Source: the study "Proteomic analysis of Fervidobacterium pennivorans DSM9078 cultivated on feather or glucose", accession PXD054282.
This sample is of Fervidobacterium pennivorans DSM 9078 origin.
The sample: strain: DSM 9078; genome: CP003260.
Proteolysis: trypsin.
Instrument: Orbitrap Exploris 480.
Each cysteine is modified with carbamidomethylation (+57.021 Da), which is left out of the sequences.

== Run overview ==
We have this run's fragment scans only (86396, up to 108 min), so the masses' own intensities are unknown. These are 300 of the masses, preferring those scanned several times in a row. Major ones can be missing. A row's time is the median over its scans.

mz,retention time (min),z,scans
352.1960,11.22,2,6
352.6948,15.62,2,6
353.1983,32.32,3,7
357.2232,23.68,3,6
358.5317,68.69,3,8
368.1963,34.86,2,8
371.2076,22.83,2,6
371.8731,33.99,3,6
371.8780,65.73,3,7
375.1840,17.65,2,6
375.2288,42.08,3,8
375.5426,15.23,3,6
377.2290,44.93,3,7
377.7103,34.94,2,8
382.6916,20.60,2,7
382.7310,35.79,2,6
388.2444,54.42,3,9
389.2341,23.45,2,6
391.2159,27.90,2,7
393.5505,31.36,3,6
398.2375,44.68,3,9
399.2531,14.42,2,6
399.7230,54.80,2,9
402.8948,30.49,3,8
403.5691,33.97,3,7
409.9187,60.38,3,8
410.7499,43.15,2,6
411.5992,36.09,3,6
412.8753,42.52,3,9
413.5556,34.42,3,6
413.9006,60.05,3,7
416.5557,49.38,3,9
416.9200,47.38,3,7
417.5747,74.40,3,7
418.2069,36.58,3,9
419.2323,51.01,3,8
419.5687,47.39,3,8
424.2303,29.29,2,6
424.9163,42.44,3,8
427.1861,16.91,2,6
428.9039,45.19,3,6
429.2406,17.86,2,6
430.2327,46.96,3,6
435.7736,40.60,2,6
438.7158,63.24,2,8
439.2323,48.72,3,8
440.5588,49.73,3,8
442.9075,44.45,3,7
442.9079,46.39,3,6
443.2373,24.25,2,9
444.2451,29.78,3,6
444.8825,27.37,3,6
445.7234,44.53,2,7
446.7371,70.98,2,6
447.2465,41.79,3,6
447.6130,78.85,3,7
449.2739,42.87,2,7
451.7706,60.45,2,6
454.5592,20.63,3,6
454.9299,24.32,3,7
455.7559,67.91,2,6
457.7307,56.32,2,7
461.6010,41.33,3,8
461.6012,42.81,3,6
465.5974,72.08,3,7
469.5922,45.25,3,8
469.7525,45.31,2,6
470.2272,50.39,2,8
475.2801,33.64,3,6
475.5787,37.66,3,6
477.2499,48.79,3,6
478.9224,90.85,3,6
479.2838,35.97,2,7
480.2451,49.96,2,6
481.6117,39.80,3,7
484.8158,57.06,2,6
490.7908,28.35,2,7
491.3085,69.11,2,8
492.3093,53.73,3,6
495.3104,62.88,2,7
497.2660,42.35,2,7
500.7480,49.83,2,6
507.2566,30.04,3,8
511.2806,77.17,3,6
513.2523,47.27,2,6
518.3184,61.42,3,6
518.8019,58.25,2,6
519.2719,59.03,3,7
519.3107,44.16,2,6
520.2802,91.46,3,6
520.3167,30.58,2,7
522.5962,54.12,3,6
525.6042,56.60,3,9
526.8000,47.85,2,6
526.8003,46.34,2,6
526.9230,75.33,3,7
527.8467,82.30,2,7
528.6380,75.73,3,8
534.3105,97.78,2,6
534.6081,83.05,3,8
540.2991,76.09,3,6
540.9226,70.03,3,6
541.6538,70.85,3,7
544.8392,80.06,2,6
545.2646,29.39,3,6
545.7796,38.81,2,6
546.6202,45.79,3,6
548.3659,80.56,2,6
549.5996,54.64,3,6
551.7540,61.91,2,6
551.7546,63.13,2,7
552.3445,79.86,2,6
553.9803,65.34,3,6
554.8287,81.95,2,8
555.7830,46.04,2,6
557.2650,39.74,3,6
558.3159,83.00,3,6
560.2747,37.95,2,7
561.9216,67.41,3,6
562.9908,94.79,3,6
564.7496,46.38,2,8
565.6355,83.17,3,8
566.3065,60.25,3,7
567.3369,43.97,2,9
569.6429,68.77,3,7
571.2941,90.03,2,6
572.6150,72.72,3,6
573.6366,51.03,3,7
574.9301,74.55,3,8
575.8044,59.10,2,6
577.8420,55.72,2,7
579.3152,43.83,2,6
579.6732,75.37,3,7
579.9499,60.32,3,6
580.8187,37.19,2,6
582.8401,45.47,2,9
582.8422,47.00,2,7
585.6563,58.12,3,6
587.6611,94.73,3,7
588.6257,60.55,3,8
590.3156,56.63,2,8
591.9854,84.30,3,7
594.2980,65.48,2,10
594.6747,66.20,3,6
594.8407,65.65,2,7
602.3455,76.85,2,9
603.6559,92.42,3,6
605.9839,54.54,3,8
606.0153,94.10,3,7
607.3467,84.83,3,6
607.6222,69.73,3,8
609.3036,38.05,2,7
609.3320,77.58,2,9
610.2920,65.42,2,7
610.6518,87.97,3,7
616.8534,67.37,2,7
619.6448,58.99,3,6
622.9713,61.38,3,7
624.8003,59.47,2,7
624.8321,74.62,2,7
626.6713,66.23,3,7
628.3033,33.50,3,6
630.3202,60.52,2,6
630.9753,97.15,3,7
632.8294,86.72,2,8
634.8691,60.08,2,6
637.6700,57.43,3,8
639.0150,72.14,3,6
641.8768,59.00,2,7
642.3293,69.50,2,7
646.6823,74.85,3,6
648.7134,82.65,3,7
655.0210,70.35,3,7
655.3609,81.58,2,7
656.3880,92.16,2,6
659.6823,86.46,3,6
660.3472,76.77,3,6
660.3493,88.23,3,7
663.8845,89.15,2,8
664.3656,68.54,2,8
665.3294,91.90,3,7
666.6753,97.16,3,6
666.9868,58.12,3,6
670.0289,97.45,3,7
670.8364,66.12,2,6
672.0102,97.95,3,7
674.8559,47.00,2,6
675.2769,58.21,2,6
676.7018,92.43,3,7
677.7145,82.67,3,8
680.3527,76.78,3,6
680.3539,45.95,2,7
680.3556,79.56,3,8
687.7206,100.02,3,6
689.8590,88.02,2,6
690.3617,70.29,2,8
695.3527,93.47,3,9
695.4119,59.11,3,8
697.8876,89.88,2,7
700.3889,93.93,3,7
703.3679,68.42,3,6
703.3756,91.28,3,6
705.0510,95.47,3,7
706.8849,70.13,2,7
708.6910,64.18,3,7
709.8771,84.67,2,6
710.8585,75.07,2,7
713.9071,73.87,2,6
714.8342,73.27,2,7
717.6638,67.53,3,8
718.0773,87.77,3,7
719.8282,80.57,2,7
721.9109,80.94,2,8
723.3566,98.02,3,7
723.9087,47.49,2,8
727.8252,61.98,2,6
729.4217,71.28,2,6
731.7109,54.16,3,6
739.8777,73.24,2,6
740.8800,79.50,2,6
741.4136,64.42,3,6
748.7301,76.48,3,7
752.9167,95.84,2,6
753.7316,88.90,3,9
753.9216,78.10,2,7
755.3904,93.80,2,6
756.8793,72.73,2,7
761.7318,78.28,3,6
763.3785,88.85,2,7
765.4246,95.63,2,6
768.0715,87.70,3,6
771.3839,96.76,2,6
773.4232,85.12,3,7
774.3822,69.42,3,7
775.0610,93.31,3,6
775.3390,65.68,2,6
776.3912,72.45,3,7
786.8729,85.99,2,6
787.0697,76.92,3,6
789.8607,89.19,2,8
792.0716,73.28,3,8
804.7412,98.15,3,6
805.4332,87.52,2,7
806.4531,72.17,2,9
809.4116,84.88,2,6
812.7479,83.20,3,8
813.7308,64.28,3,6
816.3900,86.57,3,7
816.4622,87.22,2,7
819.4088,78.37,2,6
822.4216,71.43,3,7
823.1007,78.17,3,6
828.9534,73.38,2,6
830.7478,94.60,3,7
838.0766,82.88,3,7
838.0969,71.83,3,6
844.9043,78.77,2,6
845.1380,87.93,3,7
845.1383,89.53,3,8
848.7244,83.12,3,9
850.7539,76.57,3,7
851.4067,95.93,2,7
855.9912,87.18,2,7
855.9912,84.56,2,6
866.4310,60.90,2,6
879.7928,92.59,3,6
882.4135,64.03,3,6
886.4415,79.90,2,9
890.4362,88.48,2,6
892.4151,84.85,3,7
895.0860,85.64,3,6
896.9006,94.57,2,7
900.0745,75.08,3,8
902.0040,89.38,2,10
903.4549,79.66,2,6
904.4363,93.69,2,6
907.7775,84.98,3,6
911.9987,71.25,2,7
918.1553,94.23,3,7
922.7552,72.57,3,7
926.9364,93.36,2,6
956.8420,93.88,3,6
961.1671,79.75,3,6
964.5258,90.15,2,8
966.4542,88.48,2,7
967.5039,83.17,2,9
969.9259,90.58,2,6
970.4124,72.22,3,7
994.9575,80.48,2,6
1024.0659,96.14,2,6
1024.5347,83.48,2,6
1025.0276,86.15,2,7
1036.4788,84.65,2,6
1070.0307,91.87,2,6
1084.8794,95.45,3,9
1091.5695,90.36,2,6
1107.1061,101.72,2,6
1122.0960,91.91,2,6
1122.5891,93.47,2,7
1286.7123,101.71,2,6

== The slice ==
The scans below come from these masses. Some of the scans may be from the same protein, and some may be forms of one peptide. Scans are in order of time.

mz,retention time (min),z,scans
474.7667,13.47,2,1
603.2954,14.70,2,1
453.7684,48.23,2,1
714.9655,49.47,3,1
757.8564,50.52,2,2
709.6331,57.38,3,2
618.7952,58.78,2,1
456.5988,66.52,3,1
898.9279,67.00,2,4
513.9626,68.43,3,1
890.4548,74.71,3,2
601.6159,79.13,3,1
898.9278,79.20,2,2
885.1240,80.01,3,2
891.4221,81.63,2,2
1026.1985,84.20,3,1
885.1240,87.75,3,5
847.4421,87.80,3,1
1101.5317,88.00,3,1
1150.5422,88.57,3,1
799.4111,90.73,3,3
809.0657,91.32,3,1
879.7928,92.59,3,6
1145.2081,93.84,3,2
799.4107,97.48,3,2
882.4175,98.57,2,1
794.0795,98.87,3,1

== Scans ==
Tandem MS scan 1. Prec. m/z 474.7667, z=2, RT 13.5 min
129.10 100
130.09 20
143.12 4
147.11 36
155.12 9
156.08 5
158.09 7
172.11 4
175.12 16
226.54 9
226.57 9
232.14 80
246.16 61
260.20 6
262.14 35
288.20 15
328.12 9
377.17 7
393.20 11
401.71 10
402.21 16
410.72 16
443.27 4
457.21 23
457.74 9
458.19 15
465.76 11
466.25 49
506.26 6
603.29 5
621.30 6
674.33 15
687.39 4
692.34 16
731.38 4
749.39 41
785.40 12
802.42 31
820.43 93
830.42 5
Peak labels:
m/z 147.11: y1
m/z 262.14: y2
m/z 506.26: y4
m/z 749.39: y6
m/z 820.43: y7
m/z 410.72: y7 2+
m/z 443.27: b4
m/z 687.39: b6
m/z 802.42: b7
m/z 401.71: b7 2+
m/z 129.10: y1-H2O
m/z 130.09: y1-NH3
m/z 731.38: y6-H2O
m/z 402.21: y7-NH3 2+
m/z 785.40: b7-NH3
m/z 393.20: b7-NH3 2+
m/z 465.76: parent-H2O 2+
m/z 466.25: parent-NH3 2+
Candidate: KASRPFDK (firm, 99%)

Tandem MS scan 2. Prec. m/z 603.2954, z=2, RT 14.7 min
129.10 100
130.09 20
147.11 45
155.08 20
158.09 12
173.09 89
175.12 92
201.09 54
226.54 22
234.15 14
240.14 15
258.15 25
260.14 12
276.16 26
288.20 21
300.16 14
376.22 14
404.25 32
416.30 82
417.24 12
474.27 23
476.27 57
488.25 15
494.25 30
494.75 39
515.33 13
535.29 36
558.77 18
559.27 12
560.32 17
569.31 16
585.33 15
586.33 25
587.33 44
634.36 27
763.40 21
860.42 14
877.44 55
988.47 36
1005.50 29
Peak labels:
m/z 147.11: y1
m/z 276.16: y2
m/z 404.25: y3
m/z 535.29: y4
m/z 634.36: y5
m/z 763.40: y6
m/z 877.44: y7
m/z 1005.50: y8
m/z 201.09: b2
m/z 129.10: y1-H2O
m/z 130.09: y1-NH3
m/z 258.15: y2-H2O
m/z 860.42: y7-NH3
m/z 988.47: y8-NH3
m/z 494.25: y8-H2O 2+
m/z 494.75: y8-NH3 2+
m/z 558.77: y9-H2O 2+
m/z 559.27: y9-NH3 2+
m/z 173.09: a2
m/z 260.14: int MK
Candidate: AEQNEVMKEK (firm, 99%)

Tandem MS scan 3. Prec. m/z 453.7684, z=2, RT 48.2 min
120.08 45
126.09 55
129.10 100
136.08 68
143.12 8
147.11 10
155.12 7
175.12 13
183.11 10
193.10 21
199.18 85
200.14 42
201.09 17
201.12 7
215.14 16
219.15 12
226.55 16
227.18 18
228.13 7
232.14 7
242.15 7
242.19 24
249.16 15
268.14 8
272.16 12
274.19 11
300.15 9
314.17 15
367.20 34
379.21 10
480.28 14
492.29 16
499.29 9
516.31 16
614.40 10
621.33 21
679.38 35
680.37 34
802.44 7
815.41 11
Peak labels:
m/z 367.20: y3
m/z 480.28: y4
m/z 680.37: y6
m/z 227.18: b2
m/z 199.18: a2
m/z 314.17: int IAE
m/z 136.08: Y immonium
Candidate: IIAEIKGY (tentative, 40%)

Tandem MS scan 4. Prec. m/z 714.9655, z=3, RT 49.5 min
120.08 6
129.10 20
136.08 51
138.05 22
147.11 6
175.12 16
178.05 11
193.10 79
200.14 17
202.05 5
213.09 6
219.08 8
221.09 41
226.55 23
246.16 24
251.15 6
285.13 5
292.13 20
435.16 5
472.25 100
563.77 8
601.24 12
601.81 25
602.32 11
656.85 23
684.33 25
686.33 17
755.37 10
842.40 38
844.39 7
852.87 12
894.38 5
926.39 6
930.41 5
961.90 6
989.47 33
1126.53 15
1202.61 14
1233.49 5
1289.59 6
Peak labels:
m/z 175.12: y1
m/z 246.16: y2
m/z 472.25: y4
m/z 684.33: y6
m/z 755.37: y7
m/z 842.40: y8
m/z 989.47: y9
m/z 1126.53: y10
m/z 563.77: y10 2+
m/z 1289.59: y11
m/z 852.87: y15 2+
m/z 926.39: y16 2+
m/z 961.90: y17 2+
m/z 221.09: b2
m/z 292.13: b3
m/z 285.13: y5-H2O 2+
m/z 894.38: y16-CH4SO 2+
m/z 193.10: a2
m/z 213.09: int PD
m/z 219.08: int AM[Oxidation]
m/z 120.08: F immonium
m/z 136.08: Y immonium
Candidate: GYAM[Oxidation]NDDAYHFSAPDPEAR (firm, 99%)

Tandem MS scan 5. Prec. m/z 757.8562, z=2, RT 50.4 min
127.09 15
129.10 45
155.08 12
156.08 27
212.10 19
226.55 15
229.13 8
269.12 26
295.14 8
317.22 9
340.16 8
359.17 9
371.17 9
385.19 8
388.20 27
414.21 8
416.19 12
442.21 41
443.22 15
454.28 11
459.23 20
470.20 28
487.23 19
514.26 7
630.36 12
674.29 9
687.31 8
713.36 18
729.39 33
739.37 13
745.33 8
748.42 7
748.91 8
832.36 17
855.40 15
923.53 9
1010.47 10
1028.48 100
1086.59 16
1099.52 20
Peak labels:
m/z 156.08: y1
m/z 514.26: y5
m/z 674.29: y6
m/z 745.33: y7
m/z 832.36: y8
m/z 1028.48: y10
m/z 1099.52: y11
m/z 155.08: b2
m/z 269.12: b3
m/z 416.19: b4
m/z 487.23: b5
m/z 1010.47: y10-H2O
m/z 470.20: b5-NH3
m/z 127.09: a2
m/z 388.20: a4
m/z 459.23: a5
m/z 212.10: int PN
m/z 359.17: int PNF
Candidate: GPNFAPVSACATSVH (firm, 99%)

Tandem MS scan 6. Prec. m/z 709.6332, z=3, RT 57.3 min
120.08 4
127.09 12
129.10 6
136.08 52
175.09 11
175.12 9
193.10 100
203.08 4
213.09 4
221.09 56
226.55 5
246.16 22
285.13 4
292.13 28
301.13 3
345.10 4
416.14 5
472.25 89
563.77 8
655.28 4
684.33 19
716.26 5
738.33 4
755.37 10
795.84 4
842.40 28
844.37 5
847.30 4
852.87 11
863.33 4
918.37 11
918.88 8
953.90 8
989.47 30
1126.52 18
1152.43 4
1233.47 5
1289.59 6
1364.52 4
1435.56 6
Relative to scan 4, this peptide measures about 16.00 Da lighter. The peaks in common include scan 4's y6, y7, y8, y9, y10, y10 2+, y11 and y15 2+. Moved by the same mass, divided by the ion's charge: scan 4's y17 2+ to 953.90.
Peak labels:
m/z 175.12: y1
m/z 246.16: y2
m/z 472.25: y4
m/z 684.33: y6
m/z 755.37: y7
m/z 842.40: y8
m/z 989.47: y9
m/z 1126.52: y10
m/z 563.77: y10 2+
m/z 1289.59: y11
m/z 738.33: y13 2+
m/z 795.84: y14 2+
m/z 852.87: y15 2+
m/z 953.90: y17 2+
m/z 221.09: b2
m/z 292.13: b3
m/z 285.13: y5-H2O 2+
m/z 193.10: a2
m/z 175.09: int AM-CO
m/z 203.08: int AM
m/z 213.09: int PD
m/z 301.13: int YH
m/z 345.10: int NDD
m/z 416.14: int NDDA
m/z 120.08: F immonium
m/z 136.08: Y immonium
Candidate: GYAMNDDAYHFSAPDPEAR (firm, 99%)

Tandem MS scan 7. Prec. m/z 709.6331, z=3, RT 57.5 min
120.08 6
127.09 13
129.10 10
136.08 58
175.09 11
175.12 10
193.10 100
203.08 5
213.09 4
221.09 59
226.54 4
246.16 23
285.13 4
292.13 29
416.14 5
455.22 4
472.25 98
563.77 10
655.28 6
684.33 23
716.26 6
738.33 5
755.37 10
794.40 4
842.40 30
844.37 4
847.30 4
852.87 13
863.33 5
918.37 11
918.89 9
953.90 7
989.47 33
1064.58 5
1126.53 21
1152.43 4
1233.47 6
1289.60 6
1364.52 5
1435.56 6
Same precursor as scan 6 and at about the same time. Shared peaks include scan 6's y8, y9, y10, y10 2+, y11, y13 2+, y15 2+ and y17 2+.
Peak labels:
m/z 175.12: y1
m/z 246.16: y2
m/z 472.25: y4
m/z 684.33: y6
m/z 755.37: y7
m/z 842.40: y8
m/z 989.47: y9
m/z 1126.53: y10
m/z 563.77: y10 2+
m/z 1289.60: y11
m/z 738.33: y13 2+
m/z 852.87: y15 2+
m/z 953.90: y17 2+
m/z 221.09: b2
m/z 292.13: b3
m/z 455.22: y4-NH3
m/z 285.13: y5-H2O 2+
m/z 193.10: a2
m/z 175.09: int AM-CO
m/z 203.08: int AM
m/z 213.09: int PD
m/z 416.14: int NDDA
m/z 120.08: F immonium
m/z 136.08: Y immonium
Candidate: GYAMNDDAYHFSAPDPEAR (firm, 99%)

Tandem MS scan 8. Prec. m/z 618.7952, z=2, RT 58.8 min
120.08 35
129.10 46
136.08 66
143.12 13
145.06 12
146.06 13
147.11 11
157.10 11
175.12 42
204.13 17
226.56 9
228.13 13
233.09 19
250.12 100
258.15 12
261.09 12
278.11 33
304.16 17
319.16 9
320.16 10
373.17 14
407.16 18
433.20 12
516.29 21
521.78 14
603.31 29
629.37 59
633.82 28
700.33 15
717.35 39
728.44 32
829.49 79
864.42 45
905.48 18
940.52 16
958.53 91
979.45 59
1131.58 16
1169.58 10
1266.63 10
Peak labels:
m/z 175.12: y1
m/z 304.16: y2
m/z 433.20: y3
m/z 603.31: y5
m/z 717.35: y6
m/z 864.42: y7
m/z 979.45: y8
m/z 145.06: b2
m/z 258.15: b3
m/z 373.17: b4
m/z 120.08: F immonium
Candidate: SGLDFNGIEER (firm, 99%)

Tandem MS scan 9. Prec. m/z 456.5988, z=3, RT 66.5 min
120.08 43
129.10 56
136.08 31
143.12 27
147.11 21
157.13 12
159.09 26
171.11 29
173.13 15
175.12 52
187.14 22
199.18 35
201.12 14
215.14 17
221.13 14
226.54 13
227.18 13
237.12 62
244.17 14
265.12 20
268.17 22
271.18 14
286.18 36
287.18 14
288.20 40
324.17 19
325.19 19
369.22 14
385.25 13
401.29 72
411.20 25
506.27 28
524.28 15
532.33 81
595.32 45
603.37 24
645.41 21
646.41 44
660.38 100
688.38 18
Peak labels:
m/z 175.12: y1
m/z 288.20: y2
m/z 401.29: y3
m/z 532.33: y4
m/z 603.37: y5
m/z 660.38: y6
m/z 324.17: b3
m/z 411.20: b4
m/z 524.28: b5
m/z 595.32: b6
m/z 271.18: y2-NH3
m/z 506.27: b5-H2O
m/z 143.12: int LG-CO
m/z 171.11: int LG
m/z 173.13: int SI-CO
m/z 199.18: int LI-CO
m/z 201.12: int SI
m/z 227.18: int LI
Candidate: SVHSIALGAMLIR (firm, 99%)

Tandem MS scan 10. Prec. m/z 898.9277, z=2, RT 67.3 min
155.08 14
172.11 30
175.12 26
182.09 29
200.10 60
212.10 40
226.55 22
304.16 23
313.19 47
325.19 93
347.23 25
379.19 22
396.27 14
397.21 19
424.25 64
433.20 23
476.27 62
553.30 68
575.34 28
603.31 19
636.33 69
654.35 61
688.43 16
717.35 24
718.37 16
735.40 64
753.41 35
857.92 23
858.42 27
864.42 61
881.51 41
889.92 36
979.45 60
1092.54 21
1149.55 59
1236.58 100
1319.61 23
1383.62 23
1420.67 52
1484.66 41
Relative to scan 8, this peptide measures about 560.26 Da heavier. Recurring here: that scan's y1, y2, y3, y5, y6, y7 and y8.
Peak labels:
m/z 175.12: y1
m/z 304.16: y2
m/z 433.20: y3
m/z 603.31: y5
m/z 717.35: y6
m/z 864.42: y7
m/z 979.45: y8
m/z 1092.54: y9
m/z 1149.55: y10
m/z 1236.58: y11
m/z 1383.62: y12
m/z 1484.66: y13
m/z 200.10: b2
m/z 313.19: b3
m/z 1420.67: y13-CH4SO
m/z 182.09: b2-H2O
m/z 397.21: b4-NH3
m/z 172.11: a2
m/z 889.92: parent-H2O 2+
Candidate: QAITM[Oxidation]SGLDFNGIEER (firm, 99%)

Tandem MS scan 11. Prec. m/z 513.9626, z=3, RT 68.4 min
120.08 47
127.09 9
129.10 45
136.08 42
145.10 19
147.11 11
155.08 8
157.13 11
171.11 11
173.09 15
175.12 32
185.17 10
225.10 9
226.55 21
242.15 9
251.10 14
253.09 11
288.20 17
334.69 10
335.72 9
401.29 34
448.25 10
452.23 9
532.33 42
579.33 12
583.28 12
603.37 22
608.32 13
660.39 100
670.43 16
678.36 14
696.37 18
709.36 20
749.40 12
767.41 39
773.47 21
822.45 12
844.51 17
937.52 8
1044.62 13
Compared with scan 9, this peptide measures about 172.09 Da heavier. Recurring here: that scan's y1, y2, y3, y4, y5 and y6. Moved by the same mass: that scan's b4 to 583.28 (b6 here), b5 to 696.37 (b7 here), b6 to 767.41 (b8 here).
Peak labels:
m/z 175.12: y1
m/z 288.20: y2
m/z 401.29: y3
m/z 532.33: y4
m/z 603.37: y5
m/z 660.39: y6
m/z 773.47: y7
m/z 844.51: y8
m/z 1044.62: y10
m/z 173.09: b2
m/z 583.28: b6
m/z 696.37: b7
m/z 767.41: b8
m/z 937.52: b10
m/z 155.08: b2-H2O
m/z 678.36: b7-H2O
m/z 749.40: b8-H2O
m/z 145.10: a2
m/z 171.11: int LG
m/z 225.10: int HS
m/z 242.15: int ALG
Candidate: ATSVHSIALGAMLIR (firm, 99%)

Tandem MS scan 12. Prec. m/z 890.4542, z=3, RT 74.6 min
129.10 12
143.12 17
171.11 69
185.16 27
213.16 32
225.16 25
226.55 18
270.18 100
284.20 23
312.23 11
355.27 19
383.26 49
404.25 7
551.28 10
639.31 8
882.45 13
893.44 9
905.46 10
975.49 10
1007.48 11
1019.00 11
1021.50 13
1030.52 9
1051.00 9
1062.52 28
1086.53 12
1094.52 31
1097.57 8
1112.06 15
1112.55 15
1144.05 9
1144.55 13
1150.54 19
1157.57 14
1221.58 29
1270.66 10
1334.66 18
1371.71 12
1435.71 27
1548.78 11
Peak labels:
m/z 404.25: y3
m/z 551.28: y4
m/z 893.44: y7
m/z 1021.50: y8
m/z 1150.54: y9
m/z 1221.58: y10
m/z 1334.66: y11
m/z 1435.71: y12
m/z 1548.78: y13
m/z 905.46: y16 2+
m/z 1007.48: y18 2+
m/z 1051.00: y19 2+
m/z 1094.52: y20 2+
m/z 1144.05: y21 2+
m/z 171.11: b2
m/z 270.18: b3
m/z 383.26: b4
m/z 129.10: y1-H2O
m/z 1157.57: y10-CH4SO
m/z 1270.66: y11-CH4SO
m/z 1371.71: y12-CH4SO
m/z 975.49: y18-CH4SO 2+
m/z 1019.00: y19-CH4SO 2+
m/z 1062.52: y20-CH4SO 2+
m/z 143.12: a2
m/z 355.27: a4
m/z 185.16: int VL-CO
m/z 213.16: int VL
m/z 284.20: int AVL
m/z 312.23: int VLV
m/z 1144.55: y21 2+ isotope
Candidate: VAVLVSSGM[Oxidation]GGFLTLAEQNEVM[Oxidation]KEK (firm, 99%)

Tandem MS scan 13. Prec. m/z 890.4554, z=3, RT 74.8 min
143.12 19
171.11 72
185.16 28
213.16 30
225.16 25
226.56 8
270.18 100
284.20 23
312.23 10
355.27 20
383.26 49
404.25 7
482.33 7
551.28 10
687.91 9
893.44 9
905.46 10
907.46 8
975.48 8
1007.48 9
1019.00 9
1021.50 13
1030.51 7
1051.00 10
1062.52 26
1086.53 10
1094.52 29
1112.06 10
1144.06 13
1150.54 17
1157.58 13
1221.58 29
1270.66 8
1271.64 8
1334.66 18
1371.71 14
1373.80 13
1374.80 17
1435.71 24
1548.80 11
Same precursor as scan 12 and at about the same time. Recurring here: that scan's y11, y12, y13, y16 2+, y18 2+, y19 2+, y20 2+ and y21 2+.
Peak labels:
m/z 404.25: y3
m/z 551.28: y4
m/z 893.44: y7
m/z 1021.50: y8
m/z 1150.54: y9
m/z 1221.58: y10
m/z 1334.66: y11
m/z 1435.71: y12
m/z 1548.80: y13
m/z 905.46: y16 2+
m/z 1007.48: y18 2+
m/z 1051.00: y19 2+
m/z 1094.52: y20 2+
m/z 1144.06: y21 2+
m/z 171.11: b2
m/z 270.18: b3
m/z 383.26: b4
m/z 482.33: b5
m/z 1157.58: y10-CH4SO
m/z 1270.66: y11-CH4SO
m/z 1371.71: y12-CH4SO
m/z 975.48: y18-CH4SO 2+
m/z 1019.00: y19-CH4SO 2+
m/z 1062.52: y20-CH4SO 2+
m/z 1112.06: y21-CH4SO 2+
m/z 143.12: a2
m/z 355.27: a4
m/z 185.16: int VL-CO
m/z 213.16: int VL
m/z 284.20: int AVL
m/z 312.23: int VLV
Candidate: VAVLVSSGM[Oxidation]GGFLTLAEQNEVM[Oxidation]KEK (firm, 99%)

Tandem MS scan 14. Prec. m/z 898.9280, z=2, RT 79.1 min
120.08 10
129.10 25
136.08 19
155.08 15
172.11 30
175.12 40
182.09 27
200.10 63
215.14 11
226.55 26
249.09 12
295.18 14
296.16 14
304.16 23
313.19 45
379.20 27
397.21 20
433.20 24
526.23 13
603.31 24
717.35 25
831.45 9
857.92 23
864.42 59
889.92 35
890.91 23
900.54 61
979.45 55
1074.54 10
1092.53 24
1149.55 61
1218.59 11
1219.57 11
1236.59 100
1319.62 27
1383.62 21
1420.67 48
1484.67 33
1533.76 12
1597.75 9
Same precursor as scan 10, but 12 min later. The peaks in common include that scan's y6, y7, y8, y9, y10, y11, y12 and y13.
Peak labels:
m/z 175.12: y1
m/z 304.16: y2
m/z 433.20: y3
m/z 603.31: y5
m/z 717.35: y6
m/z 864.42: y7
m/z 979.45: y8
m/z 1092.53: y9
m/z 1149.55: y10
m/z 1236.59: y11
m/z 1383.62: y12
m/z 1484.67: y13
m/z 1597.75: y14
m/z 200.10: b2
m/z 313.19: b3
m/z 1319.62: y12-CH4SO
m/z 1420.67: y13-CH4SO
m/z 1533.76: y14-CH4SO
m/z 182.09: b2-H2O
m/z 295.18: b3-H2O
m/z 296.16: b3-NH3
m/z 397.21: b4-NH3
m/z 172.11: a2
m/z 889.92: parent-H2O 2+
m/z 215.14: int IT
m/z 249.09: int TM[Oxidation]
m/z 120.08: F immonium
Candidate: QAITM[Oxidation]SGLDFNGIEER (firm, 99%)

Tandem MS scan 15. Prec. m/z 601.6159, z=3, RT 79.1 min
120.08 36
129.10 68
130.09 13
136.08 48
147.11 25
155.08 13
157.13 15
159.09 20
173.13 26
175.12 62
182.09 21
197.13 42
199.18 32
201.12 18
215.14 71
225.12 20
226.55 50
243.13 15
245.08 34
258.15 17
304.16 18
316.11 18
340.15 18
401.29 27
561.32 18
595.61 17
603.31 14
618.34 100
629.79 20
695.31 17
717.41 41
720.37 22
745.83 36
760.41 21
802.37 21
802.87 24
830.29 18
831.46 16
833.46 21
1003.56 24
Peak labels:
m/z 175.12: y1
m/z 304.16: y2
m/z 603.31: y5
m/z 629.79: y11 2+
m/z 695.31: y12 2+
m/z 745.83: y13 2+
m/z 802.37: y14 2+
m/z 182.09: b2-H2O
m/z 595.61: parent-H2O 3+
m/z 258.15: int SGL
m/z 120.08: F immonium
m/z 802.87: y14 2+ isotope
Candidate: QAITMSGLDFNGIEER plus a sodium ion in place of a proton (+21.982 Da), site not determined (tentative, 40%)

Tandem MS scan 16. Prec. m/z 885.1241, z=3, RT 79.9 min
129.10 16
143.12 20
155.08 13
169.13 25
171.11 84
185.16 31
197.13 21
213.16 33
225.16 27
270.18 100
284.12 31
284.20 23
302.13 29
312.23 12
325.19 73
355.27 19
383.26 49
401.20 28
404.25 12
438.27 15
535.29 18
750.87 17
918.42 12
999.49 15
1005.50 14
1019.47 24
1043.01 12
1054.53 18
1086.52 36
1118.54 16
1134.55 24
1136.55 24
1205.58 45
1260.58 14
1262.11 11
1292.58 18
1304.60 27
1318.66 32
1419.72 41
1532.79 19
Against scan 12, this peptide measures about 15.99 Da lighter. Recurring here: scan 12's b2, b3, b4 and y3. Shifted by that mass: that scan's y4 to 535.29, y8 to 1005.50, y9 to 1134.55, y10 to 1205.58, y11 to 1318.66.
Peak labels:
m/z 404.25: y3
m/z 535.29: y4
m/z 1005.50: y8
m/z 1134.55: y9
m/z 1205.58: y10
m/z 1318.66: y11
m/z 1419.72: y12
m/z 1532.79: y13
m/z 999.49: y18 2+
m/z 1043.01: y19 2+
m/z 1086.52: y20 2+
m/z 171.11: b2
m/z 270.18: b3
m/z 383.26: b4
m/z 129.10: y1-H2O
m/z 1054.53: y20-CH4SO 2+
m/z 143.12: a2
m/z 355.27: a4
m/z 185.16: int VL-CO
m/z 213.16: int VL
m/z 284.20: int AVL
m/z 312.23: int VLV
Candidate: VAVLVSSGM[Oxidation]GGFLTLAEQNEVMKEK (firm, 99%)

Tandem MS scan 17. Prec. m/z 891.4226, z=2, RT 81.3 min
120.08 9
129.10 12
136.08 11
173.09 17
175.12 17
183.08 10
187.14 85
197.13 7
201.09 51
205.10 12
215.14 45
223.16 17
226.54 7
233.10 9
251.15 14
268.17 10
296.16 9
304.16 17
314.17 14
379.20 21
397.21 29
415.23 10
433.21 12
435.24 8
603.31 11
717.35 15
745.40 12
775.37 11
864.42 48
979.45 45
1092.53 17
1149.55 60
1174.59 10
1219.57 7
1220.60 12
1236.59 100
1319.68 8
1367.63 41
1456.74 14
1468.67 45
Against scan 10, this peptide measures about 15.01 Da lighter. Recurring here: that scan's y3, y5, y6, y7, y8, y9, y10 and y11.
Peak labels:
m/z 175.12: y1
m/z 304.16: y2
m/z 433.21: y3
m/z 603.31: y5
m/z 717.35: y6
m/z 864.42: y7
m/z 979.45: y8
m/z 1092.53: y9
m/z 1149.55: y10
m/z 1236.59: y11
m/z 1367.63: y12
m/z 1468.67: y13
m/z 201.09: b2
m/z 314.17: b3
m/z 1219.57: y11-NH3
m/z 183.08: b2-H2O
m/z 296.16: b3-H2O
m/z 397.21: b4-H2O
m/z 173.09: a2
m/z 187.14: int IT-CO
m/z 197.13: int IT-H2O
m/z 205.10: int TM-CO
m/z 215.14: int IT
m/z 233.10: int TM
m/z 120.08: F immonium
Candidate: Q[Deamidated]AITMSGLDFNGIEER (firm, 99%)

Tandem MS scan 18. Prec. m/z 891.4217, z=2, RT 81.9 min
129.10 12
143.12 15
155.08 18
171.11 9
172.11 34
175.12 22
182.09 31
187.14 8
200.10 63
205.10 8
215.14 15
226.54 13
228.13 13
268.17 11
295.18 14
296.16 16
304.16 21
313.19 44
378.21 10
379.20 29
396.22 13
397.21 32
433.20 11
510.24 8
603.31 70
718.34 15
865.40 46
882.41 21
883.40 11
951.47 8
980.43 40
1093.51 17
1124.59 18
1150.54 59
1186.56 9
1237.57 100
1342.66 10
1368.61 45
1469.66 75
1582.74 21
The same precursor as scan 17. A modification may sit on another residue here, which would move the fragments between the two sites. Recurring here: scan 17's y1, y2, y3 and y5.
Peak labels:
m/z 175.12: y1
m/z 304.16: y2
m/z 433.20: y3
m/z 603.31: y5
m/z 718.34: y6
m/z 865.40: y7
m/z 980.43: y8
m/z 1093.51: y9
m/z 1150.54: y10
m/z 1237.57: y11
m/z 1368.61: y12
m/z 1469.66: y13
m/z 1582.74: y14
m/z 200.10: b2
m/z 313.19: b3
m/z 182.09: b2-H2O
m/z 295.18: b3-H2O
m/z 296.16: b3-NH3
m/z 396.22: b4-H2O
m/z 397.21: b4-NH3
m/z 172.11: a2
m/z 882.41: parent-H2O 2+
m/z 143.12: int GL-CO
m/z 171.11: int GL
m/z 187.14: int IT-CO
m/z 215.14: int IT
Candidate: QAITMSGLDFN[Deamidated]GIEER (firm, 99%)

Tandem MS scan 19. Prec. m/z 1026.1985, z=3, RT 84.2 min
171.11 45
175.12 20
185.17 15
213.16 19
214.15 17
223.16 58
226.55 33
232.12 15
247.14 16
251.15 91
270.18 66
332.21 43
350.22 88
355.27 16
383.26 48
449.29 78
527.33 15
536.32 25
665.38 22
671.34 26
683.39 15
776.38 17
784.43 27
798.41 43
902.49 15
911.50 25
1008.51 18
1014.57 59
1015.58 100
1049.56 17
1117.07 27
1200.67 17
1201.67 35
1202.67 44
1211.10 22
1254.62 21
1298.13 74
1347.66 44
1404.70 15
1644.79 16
Against scan 13, this peptide measures about 407.23 Da heavier. The peaks in common include scan 13's b2, b3 and b4. Shifted by that mass, divided by the ion's charge: scan 13's y18 2+ to 1211.10 (y22 2+ here), y19 2+ to 1254.62 (y23 2+ here), y20 2+ to 1298.13 (y24 2+ here), y21 2+ to 1347.66 (y25 2+ here).
Peak labels:
m/z 175.12: y1
m/z 1644.79: y14
m/z 1117.07: y20 2+
m/z 1211.10: y22 2+
m/z 1254.62: y23 2+
m/z 1298.13: y24 2+
m/z 1347.66: y25 2+
m/z 171.11: b2
m/z 270.18: b3
m/z 383.26: b4
m/z 355.27: a4
Candidate: VAVLVSSGMGGFLTLAEQNEVMKEKGPER (good, 90%)

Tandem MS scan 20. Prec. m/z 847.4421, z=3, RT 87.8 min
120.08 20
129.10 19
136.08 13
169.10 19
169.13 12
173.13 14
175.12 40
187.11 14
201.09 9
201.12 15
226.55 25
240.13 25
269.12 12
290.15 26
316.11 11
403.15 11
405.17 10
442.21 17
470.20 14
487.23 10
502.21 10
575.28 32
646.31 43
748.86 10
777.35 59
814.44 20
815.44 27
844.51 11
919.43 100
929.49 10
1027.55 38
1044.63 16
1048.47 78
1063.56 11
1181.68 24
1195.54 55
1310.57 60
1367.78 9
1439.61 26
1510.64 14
Against scan 11, this peptide measures about 1000.44 Da heavier. Shared peaks include scan 11's y1, y8 and y10.
Peak labels:
m/z 175.12: y1
m/z 844.51: y8
m/z 1044.63: y10
m/z 1181.68: y11
m/z 1367.78: y13
m/z 929.49: y18 2+
m/z 1027.55: y20 2+
m/z 269.12: b3
m/z 487.23: b5
m/z 748.86: b15 2+
m/z 470.20: b5-NH3
m/z 120.08: F immonium
Candidate: GPNFAPVSACATSVHSIALGAMLIR (good, 90%)

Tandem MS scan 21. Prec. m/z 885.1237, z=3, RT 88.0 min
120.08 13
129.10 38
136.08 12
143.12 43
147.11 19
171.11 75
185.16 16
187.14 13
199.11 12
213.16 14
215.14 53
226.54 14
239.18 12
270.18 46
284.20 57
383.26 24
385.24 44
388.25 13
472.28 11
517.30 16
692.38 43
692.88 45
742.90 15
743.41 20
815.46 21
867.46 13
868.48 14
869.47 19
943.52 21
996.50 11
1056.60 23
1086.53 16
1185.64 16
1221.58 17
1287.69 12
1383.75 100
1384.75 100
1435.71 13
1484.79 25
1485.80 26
The same precursor as scan 16, but 8 min later. A modification may sit on another residue here, which would move the fragments between the two sites. Recurring here: scan 16's b2, b3, b4 and y20 2+.
Peak labels:
m/z 147.11: y1
m/z 1221.58: y10
m/z 1435.71: y12
m/z 1086.53: y20 2+
m/z 171.11: b2
m/z 270.18: b3
m/z 383.26: b4
m/z 129.10: y1-H2O
m/z 1484.79: y13-CH4SO
m/z 143.12: a2
m/z 284.20: int AVL
m/z 120.08: F immonium
m/z 1485.80: y13-CH4SO isotope
Candidate: VAVLVSSGMGGFLTLAEQNEVM[Oxidation]KEK (good, 90%)

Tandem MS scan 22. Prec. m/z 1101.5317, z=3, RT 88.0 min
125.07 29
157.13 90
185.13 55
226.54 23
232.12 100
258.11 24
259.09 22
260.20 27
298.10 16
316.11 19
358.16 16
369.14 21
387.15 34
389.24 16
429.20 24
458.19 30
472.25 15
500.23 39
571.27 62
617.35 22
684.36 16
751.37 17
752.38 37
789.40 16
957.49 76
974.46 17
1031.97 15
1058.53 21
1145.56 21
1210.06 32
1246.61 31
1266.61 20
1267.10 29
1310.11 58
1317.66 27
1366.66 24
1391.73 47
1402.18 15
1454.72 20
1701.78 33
Peak labels:
m/z 260.20: y2
m/z 389.24: y3
m/z 617.35: y5
m/z 789.40: y7
m/z 957.49: y9
m/z 1058.53: y10
m/z 1145.56: y11
m/z 1246.61: y12
m/z 1317.66: y13
m/z 1454.72: y14
m/z 1701.78: y16
m/z 974.46: y18 2+
m/z 1031.97: y19 2+
m/z 1210.06: y22 2+
m/z 1310.11: y24 2+
m/z 1366.66: y25 2+
m/z 1402.18: y26 2+
m/z 185.13: b2
m/z 429.20: b4
m/z 500.23: b5
m/z 571.27: b6
m/z 684.36: b7
m/z 157.13: a2
m/z 258.11: int DAA
m/z 298.10: int EDA-H2O
m/z 316.11: int EDA
m/z 358.16: int IED
m/z 387.15: int EDAA
Candidate: AIEDAALSINEIDFVSCHATSTPAGDEVELK (firm, 99%)

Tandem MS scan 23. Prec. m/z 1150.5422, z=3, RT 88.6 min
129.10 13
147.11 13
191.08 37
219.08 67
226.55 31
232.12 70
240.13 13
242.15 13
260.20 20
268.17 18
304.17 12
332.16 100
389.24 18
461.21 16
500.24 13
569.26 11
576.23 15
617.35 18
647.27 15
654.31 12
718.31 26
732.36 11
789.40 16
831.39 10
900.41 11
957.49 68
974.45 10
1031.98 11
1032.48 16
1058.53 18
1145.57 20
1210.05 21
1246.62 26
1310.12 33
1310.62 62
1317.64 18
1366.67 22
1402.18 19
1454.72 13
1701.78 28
Relative to scan 22, the neutral mass is about 147.03 Da heavier. Shared peaks include that scan's y14, y16, y18 2+, y19 2+, y22 2+, y24 2+, y25 2+ and y26 2+. Moved by the same mass: that scan's b2 to 332.16 (b3 here), b4 to 576.23 (b5 here), b5 to 647.27 (b6 here), b6 to 718.31 (b7 here), b7 to 831.39 (b8 here).
Peak labels:
m/z 147.11: y1
m/z 260.20: y2
m/z 389.24: y3
m/z 617.35: y5
m/z 732.36: y6
m/z 789.40: y7
m/z 957.49: y9
m/z 1058.53: y10
m/z 1246.62: y12
m/z 1317.64: y13
m/z 1454.72: y14
m/z 1701.78: y16
m/z 974.45: y18 2+
m/z 1031.98: y19 2+
m/z 1210.05: y22 2+
m/z 1310.12: y24 2+
m/z 1366.67: y25 2+
m/z 1402.18: y26 2+
m/z 219.08: b2
m/z 332.16: b3
m/z 461.21: b4
m/z 576.23: b5
m/z 647.27: b6
m/z 718.31: b7
m/z 831.39: b8
m/z 1145.57: b11
m/z 129.10: y1-H2O
m/z 268.17: b3-CH4SO
m/z 654.31: b7-CH4SO
m/z 900.41: b9-H2O
m/z 191.08: a2
m/z 304.17: a3
m/z 569.26: int PAGDEV
m/z 1032.48: y19 2+ isotope
m/z 1310.62: y24 2+ isotope
Candidate: M[Oxidation]AIEDAALSINEIDFVSCHATSTPAGDEVELK (firm, 99%)

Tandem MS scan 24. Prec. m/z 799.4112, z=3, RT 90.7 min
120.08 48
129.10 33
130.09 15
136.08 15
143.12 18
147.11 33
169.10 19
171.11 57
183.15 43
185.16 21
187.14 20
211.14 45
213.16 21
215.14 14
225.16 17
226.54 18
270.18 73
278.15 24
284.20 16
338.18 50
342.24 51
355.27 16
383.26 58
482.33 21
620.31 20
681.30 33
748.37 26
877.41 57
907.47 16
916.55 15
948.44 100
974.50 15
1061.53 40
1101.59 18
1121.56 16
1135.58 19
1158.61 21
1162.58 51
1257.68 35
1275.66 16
Relative to scan 21, this peptide measures about 257.14 Da lighter. Shared peaks include that scan's b2, b3, b4 and y1.
Peak labels:
m/z 147.11: y1
m/z 278.15: y2
m/z 620.31: y5
m/z 748.37: y6
m/z 877.41: y7
m/z 948.44: y8
m/z 1061.53: y9
m/z 1162.58: y10
m/z 1275.66: y11
m/z 171.11: b2
m/z 270.18: b3
m/z 383.26: b4
m/z 482.33: b5
m/z 974.50: b11
m/z 1121.56: b12
m/z 129.10: y1-H2O
m/z 130.09: y1-NH3
m/z 143.12: a2
m/z 355.27: a4
m/z 185.16: int VL-CO
m/z 187.14: int LT-CO
m/z 213.16: int VL
m/z 215.14: int LT
m/z 284.20: int AVL
m/z 120.08: F immonium
Candidate: VAVLVSSGM[Oxidation]GGFLTLAEQNEVMK (firm, 99%)

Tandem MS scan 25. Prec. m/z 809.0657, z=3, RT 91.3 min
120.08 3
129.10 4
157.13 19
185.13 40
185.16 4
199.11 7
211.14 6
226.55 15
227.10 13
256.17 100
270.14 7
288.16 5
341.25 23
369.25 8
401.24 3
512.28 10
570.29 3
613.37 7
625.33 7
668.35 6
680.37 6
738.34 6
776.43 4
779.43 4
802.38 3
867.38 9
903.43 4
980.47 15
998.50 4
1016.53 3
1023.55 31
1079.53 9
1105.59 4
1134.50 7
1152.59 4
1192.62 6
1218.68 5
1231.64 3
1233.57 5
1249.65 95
Peak labels:
m/z 738.34: y6
m/z 867.38: y7
m/z 980.47: y8
m/z 1079.53: y9
m/z 1192.62: y10
m/z 1134.50: b12
m/z 1233.57: b13
m/z 120.08: F immonium
Candidate: GRDGFVMGEGAGVLVLESEEFAR (good, 90%)
Looks chimeric with: IAAIPEPFVTMTLSK (2+, m/z 809.45): b2 185.13, b3 256.17, b4 369.25, y6 680.37, y7 779.43, y9 1023.55, y10 1152.59, y11 1249.65

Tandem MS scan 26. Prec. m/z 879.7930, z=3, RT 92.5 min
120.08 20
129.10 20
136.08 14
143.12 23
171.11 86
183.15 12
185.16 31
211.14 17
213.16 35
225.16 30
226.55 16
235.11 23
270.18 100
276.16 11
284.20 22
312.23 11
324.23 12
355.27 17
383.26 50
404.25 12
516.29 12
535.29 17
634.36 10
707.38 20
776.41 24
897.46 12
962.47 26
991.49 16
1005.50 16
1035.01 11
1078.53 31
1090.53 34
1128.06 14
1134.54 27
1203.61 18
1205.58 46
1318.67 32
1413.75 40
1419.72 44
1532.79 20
Compared with scan 21, the neutral mass is about 15.99 Da lighter. Shared peaks include scan 21's b2, b3 and b4. Moved by the same mass, divided by the ion's charge: that scan's y10 to 1205.58, y12 to 1419.72, y20 2+ to 1078.53.
Peak labels:
m/z 276.16: y2
m/z 404.25: y3
m/z 535.29: y4
m/z 634.36: y5
m/z 1005.50: y8
m/z 1134.54: y9
m/z 1205.58: y10
m/z 1318.67: y11
m/z 1419.72: y12
m/z 1532.79: y13
m/z 897.46: y16 2+
m/z 991.49: y18 2+
m/z 1035.01: y19 2+
m/z 1078.53: y20 2+
m/z 1128.06: y21 2+
m/z 171.11: b2
m/z 270.18: b3
m/z 383.26: b4
m/z 129.10: y1-H2O
m/z 143.12: a2
m/z 355.27: a4
m/z 185.16: int VL-CO
m/z 213.16: int VL
m/z 284.20: int AVL
m/z 312.23: int VLV
m/z 120.08: F immonium
Candidate: VAVLVSSGMGGFLTLAEQNEVMKEK (firm, 99%)

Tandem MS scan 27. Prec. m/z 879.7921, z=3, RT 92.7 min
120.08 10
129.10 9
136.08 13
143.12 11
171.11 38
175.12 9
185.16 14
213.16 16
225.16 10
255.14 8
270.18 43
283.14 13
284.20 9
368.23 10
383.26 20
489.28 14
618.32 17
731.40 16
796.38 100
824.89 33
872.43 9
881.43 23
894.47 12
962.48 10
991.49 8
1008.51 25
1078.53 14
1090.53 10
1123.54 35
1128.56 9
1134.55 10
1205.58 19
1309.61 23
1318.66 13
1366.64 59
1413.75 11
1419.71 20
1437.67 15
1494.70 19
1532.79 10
The same precursor as scan 26 and at about the same time. Shared peaks include that scan's b4, y9, y10, y11, y12, y13, y18 2+ and y20 2+.
Peak labels:
m/z 1134.55: y9
m/z 1205.58: y10
m/z 1318.66: y11
m/z 1419.71: y12
m/z 1532.79: y13
m/z 991.49: y18 2+
m/z 1078.53: y20 2+
m/z 171.11: b2
m/z 270.18: b3
m/z 383.26: b4
m/z 129.10: y1-H2O
m/z 143.12: a2
m/z 284.20: int AVL
m/z 120.08: F immonium
Candidate: VAVLVSSGMGGFLTLAEQNEVMKEK (good, 90%)

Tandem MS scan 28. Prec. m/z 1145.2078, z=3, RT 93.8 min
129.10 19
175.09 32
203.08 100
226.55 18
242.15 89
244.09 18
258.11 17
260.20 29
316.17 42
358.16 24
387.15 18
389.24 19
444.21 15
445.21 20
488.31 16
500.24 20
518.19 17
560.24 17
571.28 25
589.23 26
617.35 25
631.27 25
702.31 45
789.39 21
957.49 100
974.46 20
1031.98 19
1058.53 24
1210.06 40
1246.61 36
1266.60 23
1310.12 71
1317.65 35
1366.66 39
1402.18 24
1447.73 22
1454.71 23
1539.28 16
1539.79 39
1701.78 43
Compared with scan 23, this peptide measures about 16.00 Da lighter. The peaks in common include that scan's y14, y16, y18 2+, y19 2+, y22 2+, y24 2+, y25 2+ and y26 2+. Moved by the same mass: that scan's b3 to 316.17, b4 to 445.21, b5 to 560.24, b6 to 631.27, b7 to 702.31.
Peak labels:
m/z 260.20: y2
m/z 389.24: y3
m/z 488.31: y4
m/z 617.35: y5
m/z 789.39: y7
m/z 957.49: y9
m/z 1058.53: y10
m/z 1246.61: y12
m/z 1317.65: y13
m/z 1454.71: y14
m/z 1701.78: y16
m/z 974.46: y18 2+
m/z 1031.98: y19 2+
m/z 1210.06: y22 2+
m/z 1266.60: y23 2+
m/z 1310.12: y24 2+
m/z 1366.66: y25 2+
m/z 1402.18: y26 2+
m/z 203.08: b2
m/z 316.17: b3
m/z 445.21: b4
m/z 560.24: b5
m/z 631.27: b6
m/z 702.31: b7
m/z 129.10: y1-H2O
m/z 175.09: a2
m/z 244.09: int NE
m/z 258.11: int DAA
m/z 358.16: int IED
m/z 387.15: int EDAA
m/z 444.21: int SINE
Candidate: MAIEDAALSINEIDFVSCHATSTPAGDEVELK (firm, 99%)

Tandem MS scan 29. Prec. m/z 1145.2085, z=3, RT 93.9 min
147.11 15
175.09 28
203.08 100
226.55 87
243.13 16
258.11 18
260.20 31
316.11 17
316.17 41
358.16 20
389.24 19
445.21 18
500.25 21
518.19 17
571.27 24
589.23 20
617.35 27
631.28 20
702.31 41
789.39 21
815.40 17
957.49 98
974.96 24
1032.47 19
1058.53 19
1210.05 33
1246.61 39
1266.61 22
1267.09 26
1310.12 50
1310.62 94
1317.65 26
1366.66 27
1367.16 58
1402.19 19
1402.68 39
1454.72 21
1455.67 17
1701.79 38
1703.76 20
The same precursor as scan 28 and at about the same time. Recurring here: that scan's y13, y14, y16, y22 2+, y23 2+, y24 2+, y25 2+ and y26 2+.
Peak labels:
m/z 147.11: y1
m/z 260.20: y2
m/z 389.24: y3
m/z 617.35: y5
m/z 789.39: y7
m/z 957.49: y9
m/z 1058.53: y10
m/z 1246.61: y12
m/z 1317.65: y13
m/z 1454.72: y14
m/z 1701.79: y16
m/z 1210.05: y22 2+
m/z 1266.61: y23 2+
m/z 1310.12: y24 2+
m/z 1366.66: y25 2+
m/z 1402.19: y26 2+
m/z 203.08: b2
m/z 316.17: b3
m/z 445.21: b4
m/z 631.28: b6
m/z 702.31: b7
m/z 815.40: b8
m/z 175.09: a2
m/z 243.13: int IE
m/z 258.11: int DAA
m/z 316.11: int EDA
m/z 358.16: int IED
m/z 1310.62: y24 2+ isotope
m/z 1367.16: y25 2+ isotope
m/z 1402.68: y26 2+ isotope
Candidate: MAIEDAALSINEIDFVSCHATSTPAGDEVELK (firm, 99%)

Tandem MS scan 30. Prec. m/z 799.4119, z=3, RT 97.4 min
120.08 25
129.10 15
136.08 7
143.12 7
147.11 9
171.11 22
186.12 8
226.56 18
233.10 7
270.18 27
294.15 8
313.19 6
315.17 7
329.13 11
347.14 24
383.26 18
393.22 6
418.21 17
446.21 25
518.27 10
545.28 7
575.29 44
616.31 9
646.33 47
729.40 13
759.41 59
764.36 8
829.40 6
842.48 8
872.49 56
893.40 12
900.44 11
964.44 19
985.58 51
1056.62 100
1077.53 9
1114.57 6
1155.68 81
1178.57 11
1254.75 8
The same precursor as scan 24, but 7 min later. A modification may sit on another residue here, which would move the fragments between the two sites. Recurring here: scan 24's b2, b3, b4 and y1.
Peak labels:
m/z 147.11: y1
m/z 294.15: y2
m/z 393.22: y3
m/z 764.36: y6
m/z 893.40: y7
m/z 964.44: y8
m/z 1077.53: y9
m/z 1178.57: y10
m/z 646.33: y11 2+
m/z 171.11: b2
m/z 270.18: b3
m/z 383.26: b4
m/z 129.10: y1-H2O
m/z 829.40: y7-CH4SO
m/z 900.44: y8-CH4SO
m/z 1114.57: y10-CH4SO
m/z 143.12: a2
m/z 120.08: F immonium
Candidate: VAVLVSSGMGGFLTLAEQNEVM[Oxidation]K (firm, 99%)

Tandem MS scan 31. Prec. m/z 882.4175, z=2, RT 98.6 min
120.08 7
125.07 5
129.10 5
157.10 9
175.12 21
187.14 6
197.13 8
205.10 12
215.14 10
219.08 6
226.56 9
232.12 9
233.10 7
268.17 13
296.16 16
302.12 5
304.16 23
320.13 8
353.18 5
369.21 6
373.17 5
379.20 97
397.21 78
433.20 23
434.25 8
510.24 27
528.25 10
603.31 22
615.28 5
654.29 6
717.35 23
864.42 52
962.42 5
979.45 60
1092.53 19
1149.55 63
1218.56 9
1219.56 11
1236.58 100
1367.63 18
Relative to scan 18, the neutral mass is about 18.01 Da lighter. The peaks in common include that scan's y1, y2, y3 and y5.
Peak labels:
m/z 175.12: y1
m/z 304.16: y2
m/z 433.20: y3
m/z 603.31: y5
m/z 717.35: y6
m/z 864.42: y7
m/z 979.45: y8
m/z 1092.53: y9
m/z 1149.55: y10
m/z 1236.58: y11
m/z 1367.63: y12
m/z 296.16: b3
m/z 397.21: b4
m/z 528.25: b5
m/z 615.28: b6
m/z 962.42: y8-NH3
m/z 1219.56: y11-NH3
m/z 379.20: b4-H2O
m/z 510.24: b5-H2O
m/z 654.29: b7-H2O
m/z 268.17: a3
m/z 369.21: a4
m/z 187.14: int IT-CO
m/z 197.13: int IT-H2O
m/z 205.10: int TM-CO
m/z 215.14: int IT
m/z 219.08: int MS
m/z 233.10: int TM
m/z 302.12: int TMS-H2O
m/z 320.13: int TMS
m/z 373.17: int SGLD
m/z 120.08: F immonium
Candidate: [Gln->pyro-Glu]-QAITMSGLDFNGIEER (firm, 99%)

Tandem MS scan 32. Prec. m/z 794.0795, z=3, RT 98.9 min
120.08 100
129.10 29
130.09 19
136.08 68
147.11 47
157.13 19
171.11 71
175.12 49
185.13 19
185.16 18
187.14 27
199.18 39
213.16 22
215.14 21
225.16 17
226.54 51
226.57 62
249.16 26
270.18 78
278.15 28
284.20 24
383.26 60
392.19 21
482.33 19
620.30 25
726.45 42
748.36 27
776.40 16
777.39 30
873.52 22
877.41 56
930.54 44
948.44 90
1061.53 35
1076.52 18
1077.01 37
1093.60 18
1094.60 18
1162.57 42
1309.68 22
Against scan 24, this peptide measures about 16.00 Da lighter. Shared peaks include that scan's y1, y2, y5, y6, y7, y8, y9 and y10.
Peak labels:
m/z 147.11: y1
m/z 278.15: y2
m/z 620.30: y5
m/z 748.36: y6
m/z 877.41: y7
m/z 948.44: y8
m/z 1061.53: y9
m/z 1162.57: y10
m/z 171.11: b2
m/z 270.18: b3
m/z 383.26: b4
m/z 482.33: b5
m/z 129.10: y1-H2O
m/z 130.09: y1-NH3
m/z 157.13: int LA-CO
m/z 185.13: int LA
m/z 185.16: int VL-CO
m/z 187.14: int LT-CO
m/z 213.16: int VL
m/z 215.14: int LT
m/z 284.20: int AVL
m/z 120.08: F immonium
Candidate: VAVLVSSGMGGFLTLAEQNEVMK (firm, 99%)

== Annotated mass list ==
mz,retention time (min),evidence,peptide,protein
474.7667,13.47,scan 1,KASRPFDK,3-oxoacyl-[acyl-carrier-protein] synthase 2 (H9UBW0)
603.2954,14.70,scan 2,AEQNEVMKEK,3-oxoacyl-[acyl-carrier-protein] synthase 2 (H9UBW0)
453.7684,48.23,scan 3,IIAEIKGY (only a guess),"3-oxoacyl-[acyl-carrier-protein] synthase 2 (H9UBW0), if the peptide is right"
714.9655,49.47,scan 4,GYAM[Oxidation]NDDAYHFSAPDPEAR,3-oxoacyl-[acyl-carrier-protein] synthase 2 (H9UBW0)
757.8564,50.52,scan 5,GPNFAPVSACATSVH,3-oxoacyl-[acyl-carrier-protein] synthase 2 (H9UBW0)
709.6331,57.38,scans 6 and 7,GYAMNDDAYHFSAPDPEAR,3-oxoacyl-[acyl-carrier-protein] synthase 2 (H9UBW0)
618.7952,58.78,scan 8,SGLDFNGIEER,3-oxoacyl-[acyl-carrier-protein] synthase 2 (H9UBW0)
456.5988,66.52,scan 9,SVHSIALGAMLIR,3-oxoacyl-[acyl-carrier-protein] synthase 2 (H9UBW0)
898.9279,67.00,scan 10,QAITM[Oxidation]SGLDFNGIEER,3-oxoacyl-[acyl-carrier-protein] synthase 2 (H9UBW0)
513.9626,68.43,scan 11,ATSVHSIALGAMLIR,3-oxoacyl-[acyl-carrier-protein] synthase 2 (H9UBW0)
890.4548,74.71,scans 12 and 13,VAVLVSSGM[Oxidation]GGFLTLAEQNEVM[Oxidation]KEK,3-oxoacyl-[acyl-carrier-protein] synthase 2 (H9UBW0)
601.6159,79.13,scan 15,QAITMSGLDFNGIEER with a sodium ion in place of a proton (+21.982 Da); the site is not settled (only a guess),"3-oxoacyl-[acyl-carrier-protein] synthase 2 (H9UBW0), if the peptide is right"
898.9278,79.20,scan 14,QAITM[Oxidation]SGLDFNGIEER,3-oxoacyl-[acyl-carrier-protein] synthase 2 (H9UBW0)
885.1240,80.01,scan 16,VAVLVSSGM[Oxidation]GGFLTLAEQNEVMKEK,3-oxoacyl-[acyl-carrier-protein] synthase 2 (H9UBW0)
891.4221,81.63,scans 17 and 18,QAITMSGLDFN[Deamidated]GIEER,3-oxoacyl-[acyl-carrier-protein] synthase 2 (H9UBW0)
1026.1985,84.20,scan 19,VAVLVSSGMGGFLTLAEQNEVMKEKGPER,3-oxoacyl-[acyl-carrier-protein] synthase 2 (H9UBW0)
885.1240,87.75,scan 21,VAVLVSSGMGGFLTLAEQNEVM[Oxidation]KEK,3-oxoacyl-[acyl-carrier-protein] synthase 2 (H9UBW0)
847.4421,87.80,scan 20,GPNFAPVSACATSVHSIALGAMLIR,3-oxoacyl-[acyl-carrier-protein] synthase 2 (H9UBW0)
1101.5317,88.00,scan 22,AIEDAALSINEIDFVSCHATSTPAGDEVELK,3-oxoacyl-[acyl-carrier-protein] synthase 2 (H9UBW0)
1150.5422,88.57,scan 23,M[Oxidation]AIEDAALSINEIDFVSCHATSTPAGDEVELK,3-oxoacyl-[acyl-carrier-protein] synthase 2 (H9UBW0)
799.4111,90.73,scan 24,VAVLVSSGM[Oxidation]GGFLTLAEQNEVMK,3-oxoacyl-[acyl-carrier-protein] synthase 2 (H9UBW0)
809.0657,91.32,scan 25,GRDGFVMGEGAGVLVLESEEFAR,3-oxoacyl-[acyl-carrier-protein] synthase 2 (H9UBW0)
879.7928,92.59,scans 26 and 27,VAVLVSSGMGGFLTLAEQNEVMKEK,3-oxoacyl-[acyl-carrier-protein] synthase 2 (H9UBW0)
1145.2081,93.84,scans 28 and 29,MAIEDAALSINEIDFVSCHATSTPAGDEVELK,3-oxoacyl-[acyl-carrier-protein] synthase 2 (H9UBW0)
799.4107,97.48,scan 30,VAVLVSSGMGGFLTLAEQNEVM[Oxidation]K,3-oxoacyl-[acyl-carrier-protein] synthase 2 (H9UBW0)
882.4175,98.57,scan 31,[Gln->pyro-Glu]-QAITMSGLDFNGIEER,3-oxoacyl-[acyl-carrier-protein] synthase 2 (H9UBW0)
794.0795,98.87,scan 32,VAVLVSSGMGGFLTLAEQNEVMK,3-oxoacyl-[acyl-carrier-protein] synthase 2 (H9UBW0)

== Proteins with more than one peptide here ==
- Scans 1, 2, 4, 5, 6, 7, 8, 9, 10, 11, 12, 13, 14, 16, 17, 18, 19, 20, 21, 22, 23, 24, 25, 26, 27, 28, 29, 30, 31 and 32: 15 peptides of 3-oxoacyl-[acyl-carrier-protein] synthase 2 (Ferpe_0891, H9UBW0). These scans cover residues 83-127, 153-177, 216-246, 258-276 and 284-315 of its 411 residues. Scans 3 and 15 may belong here too.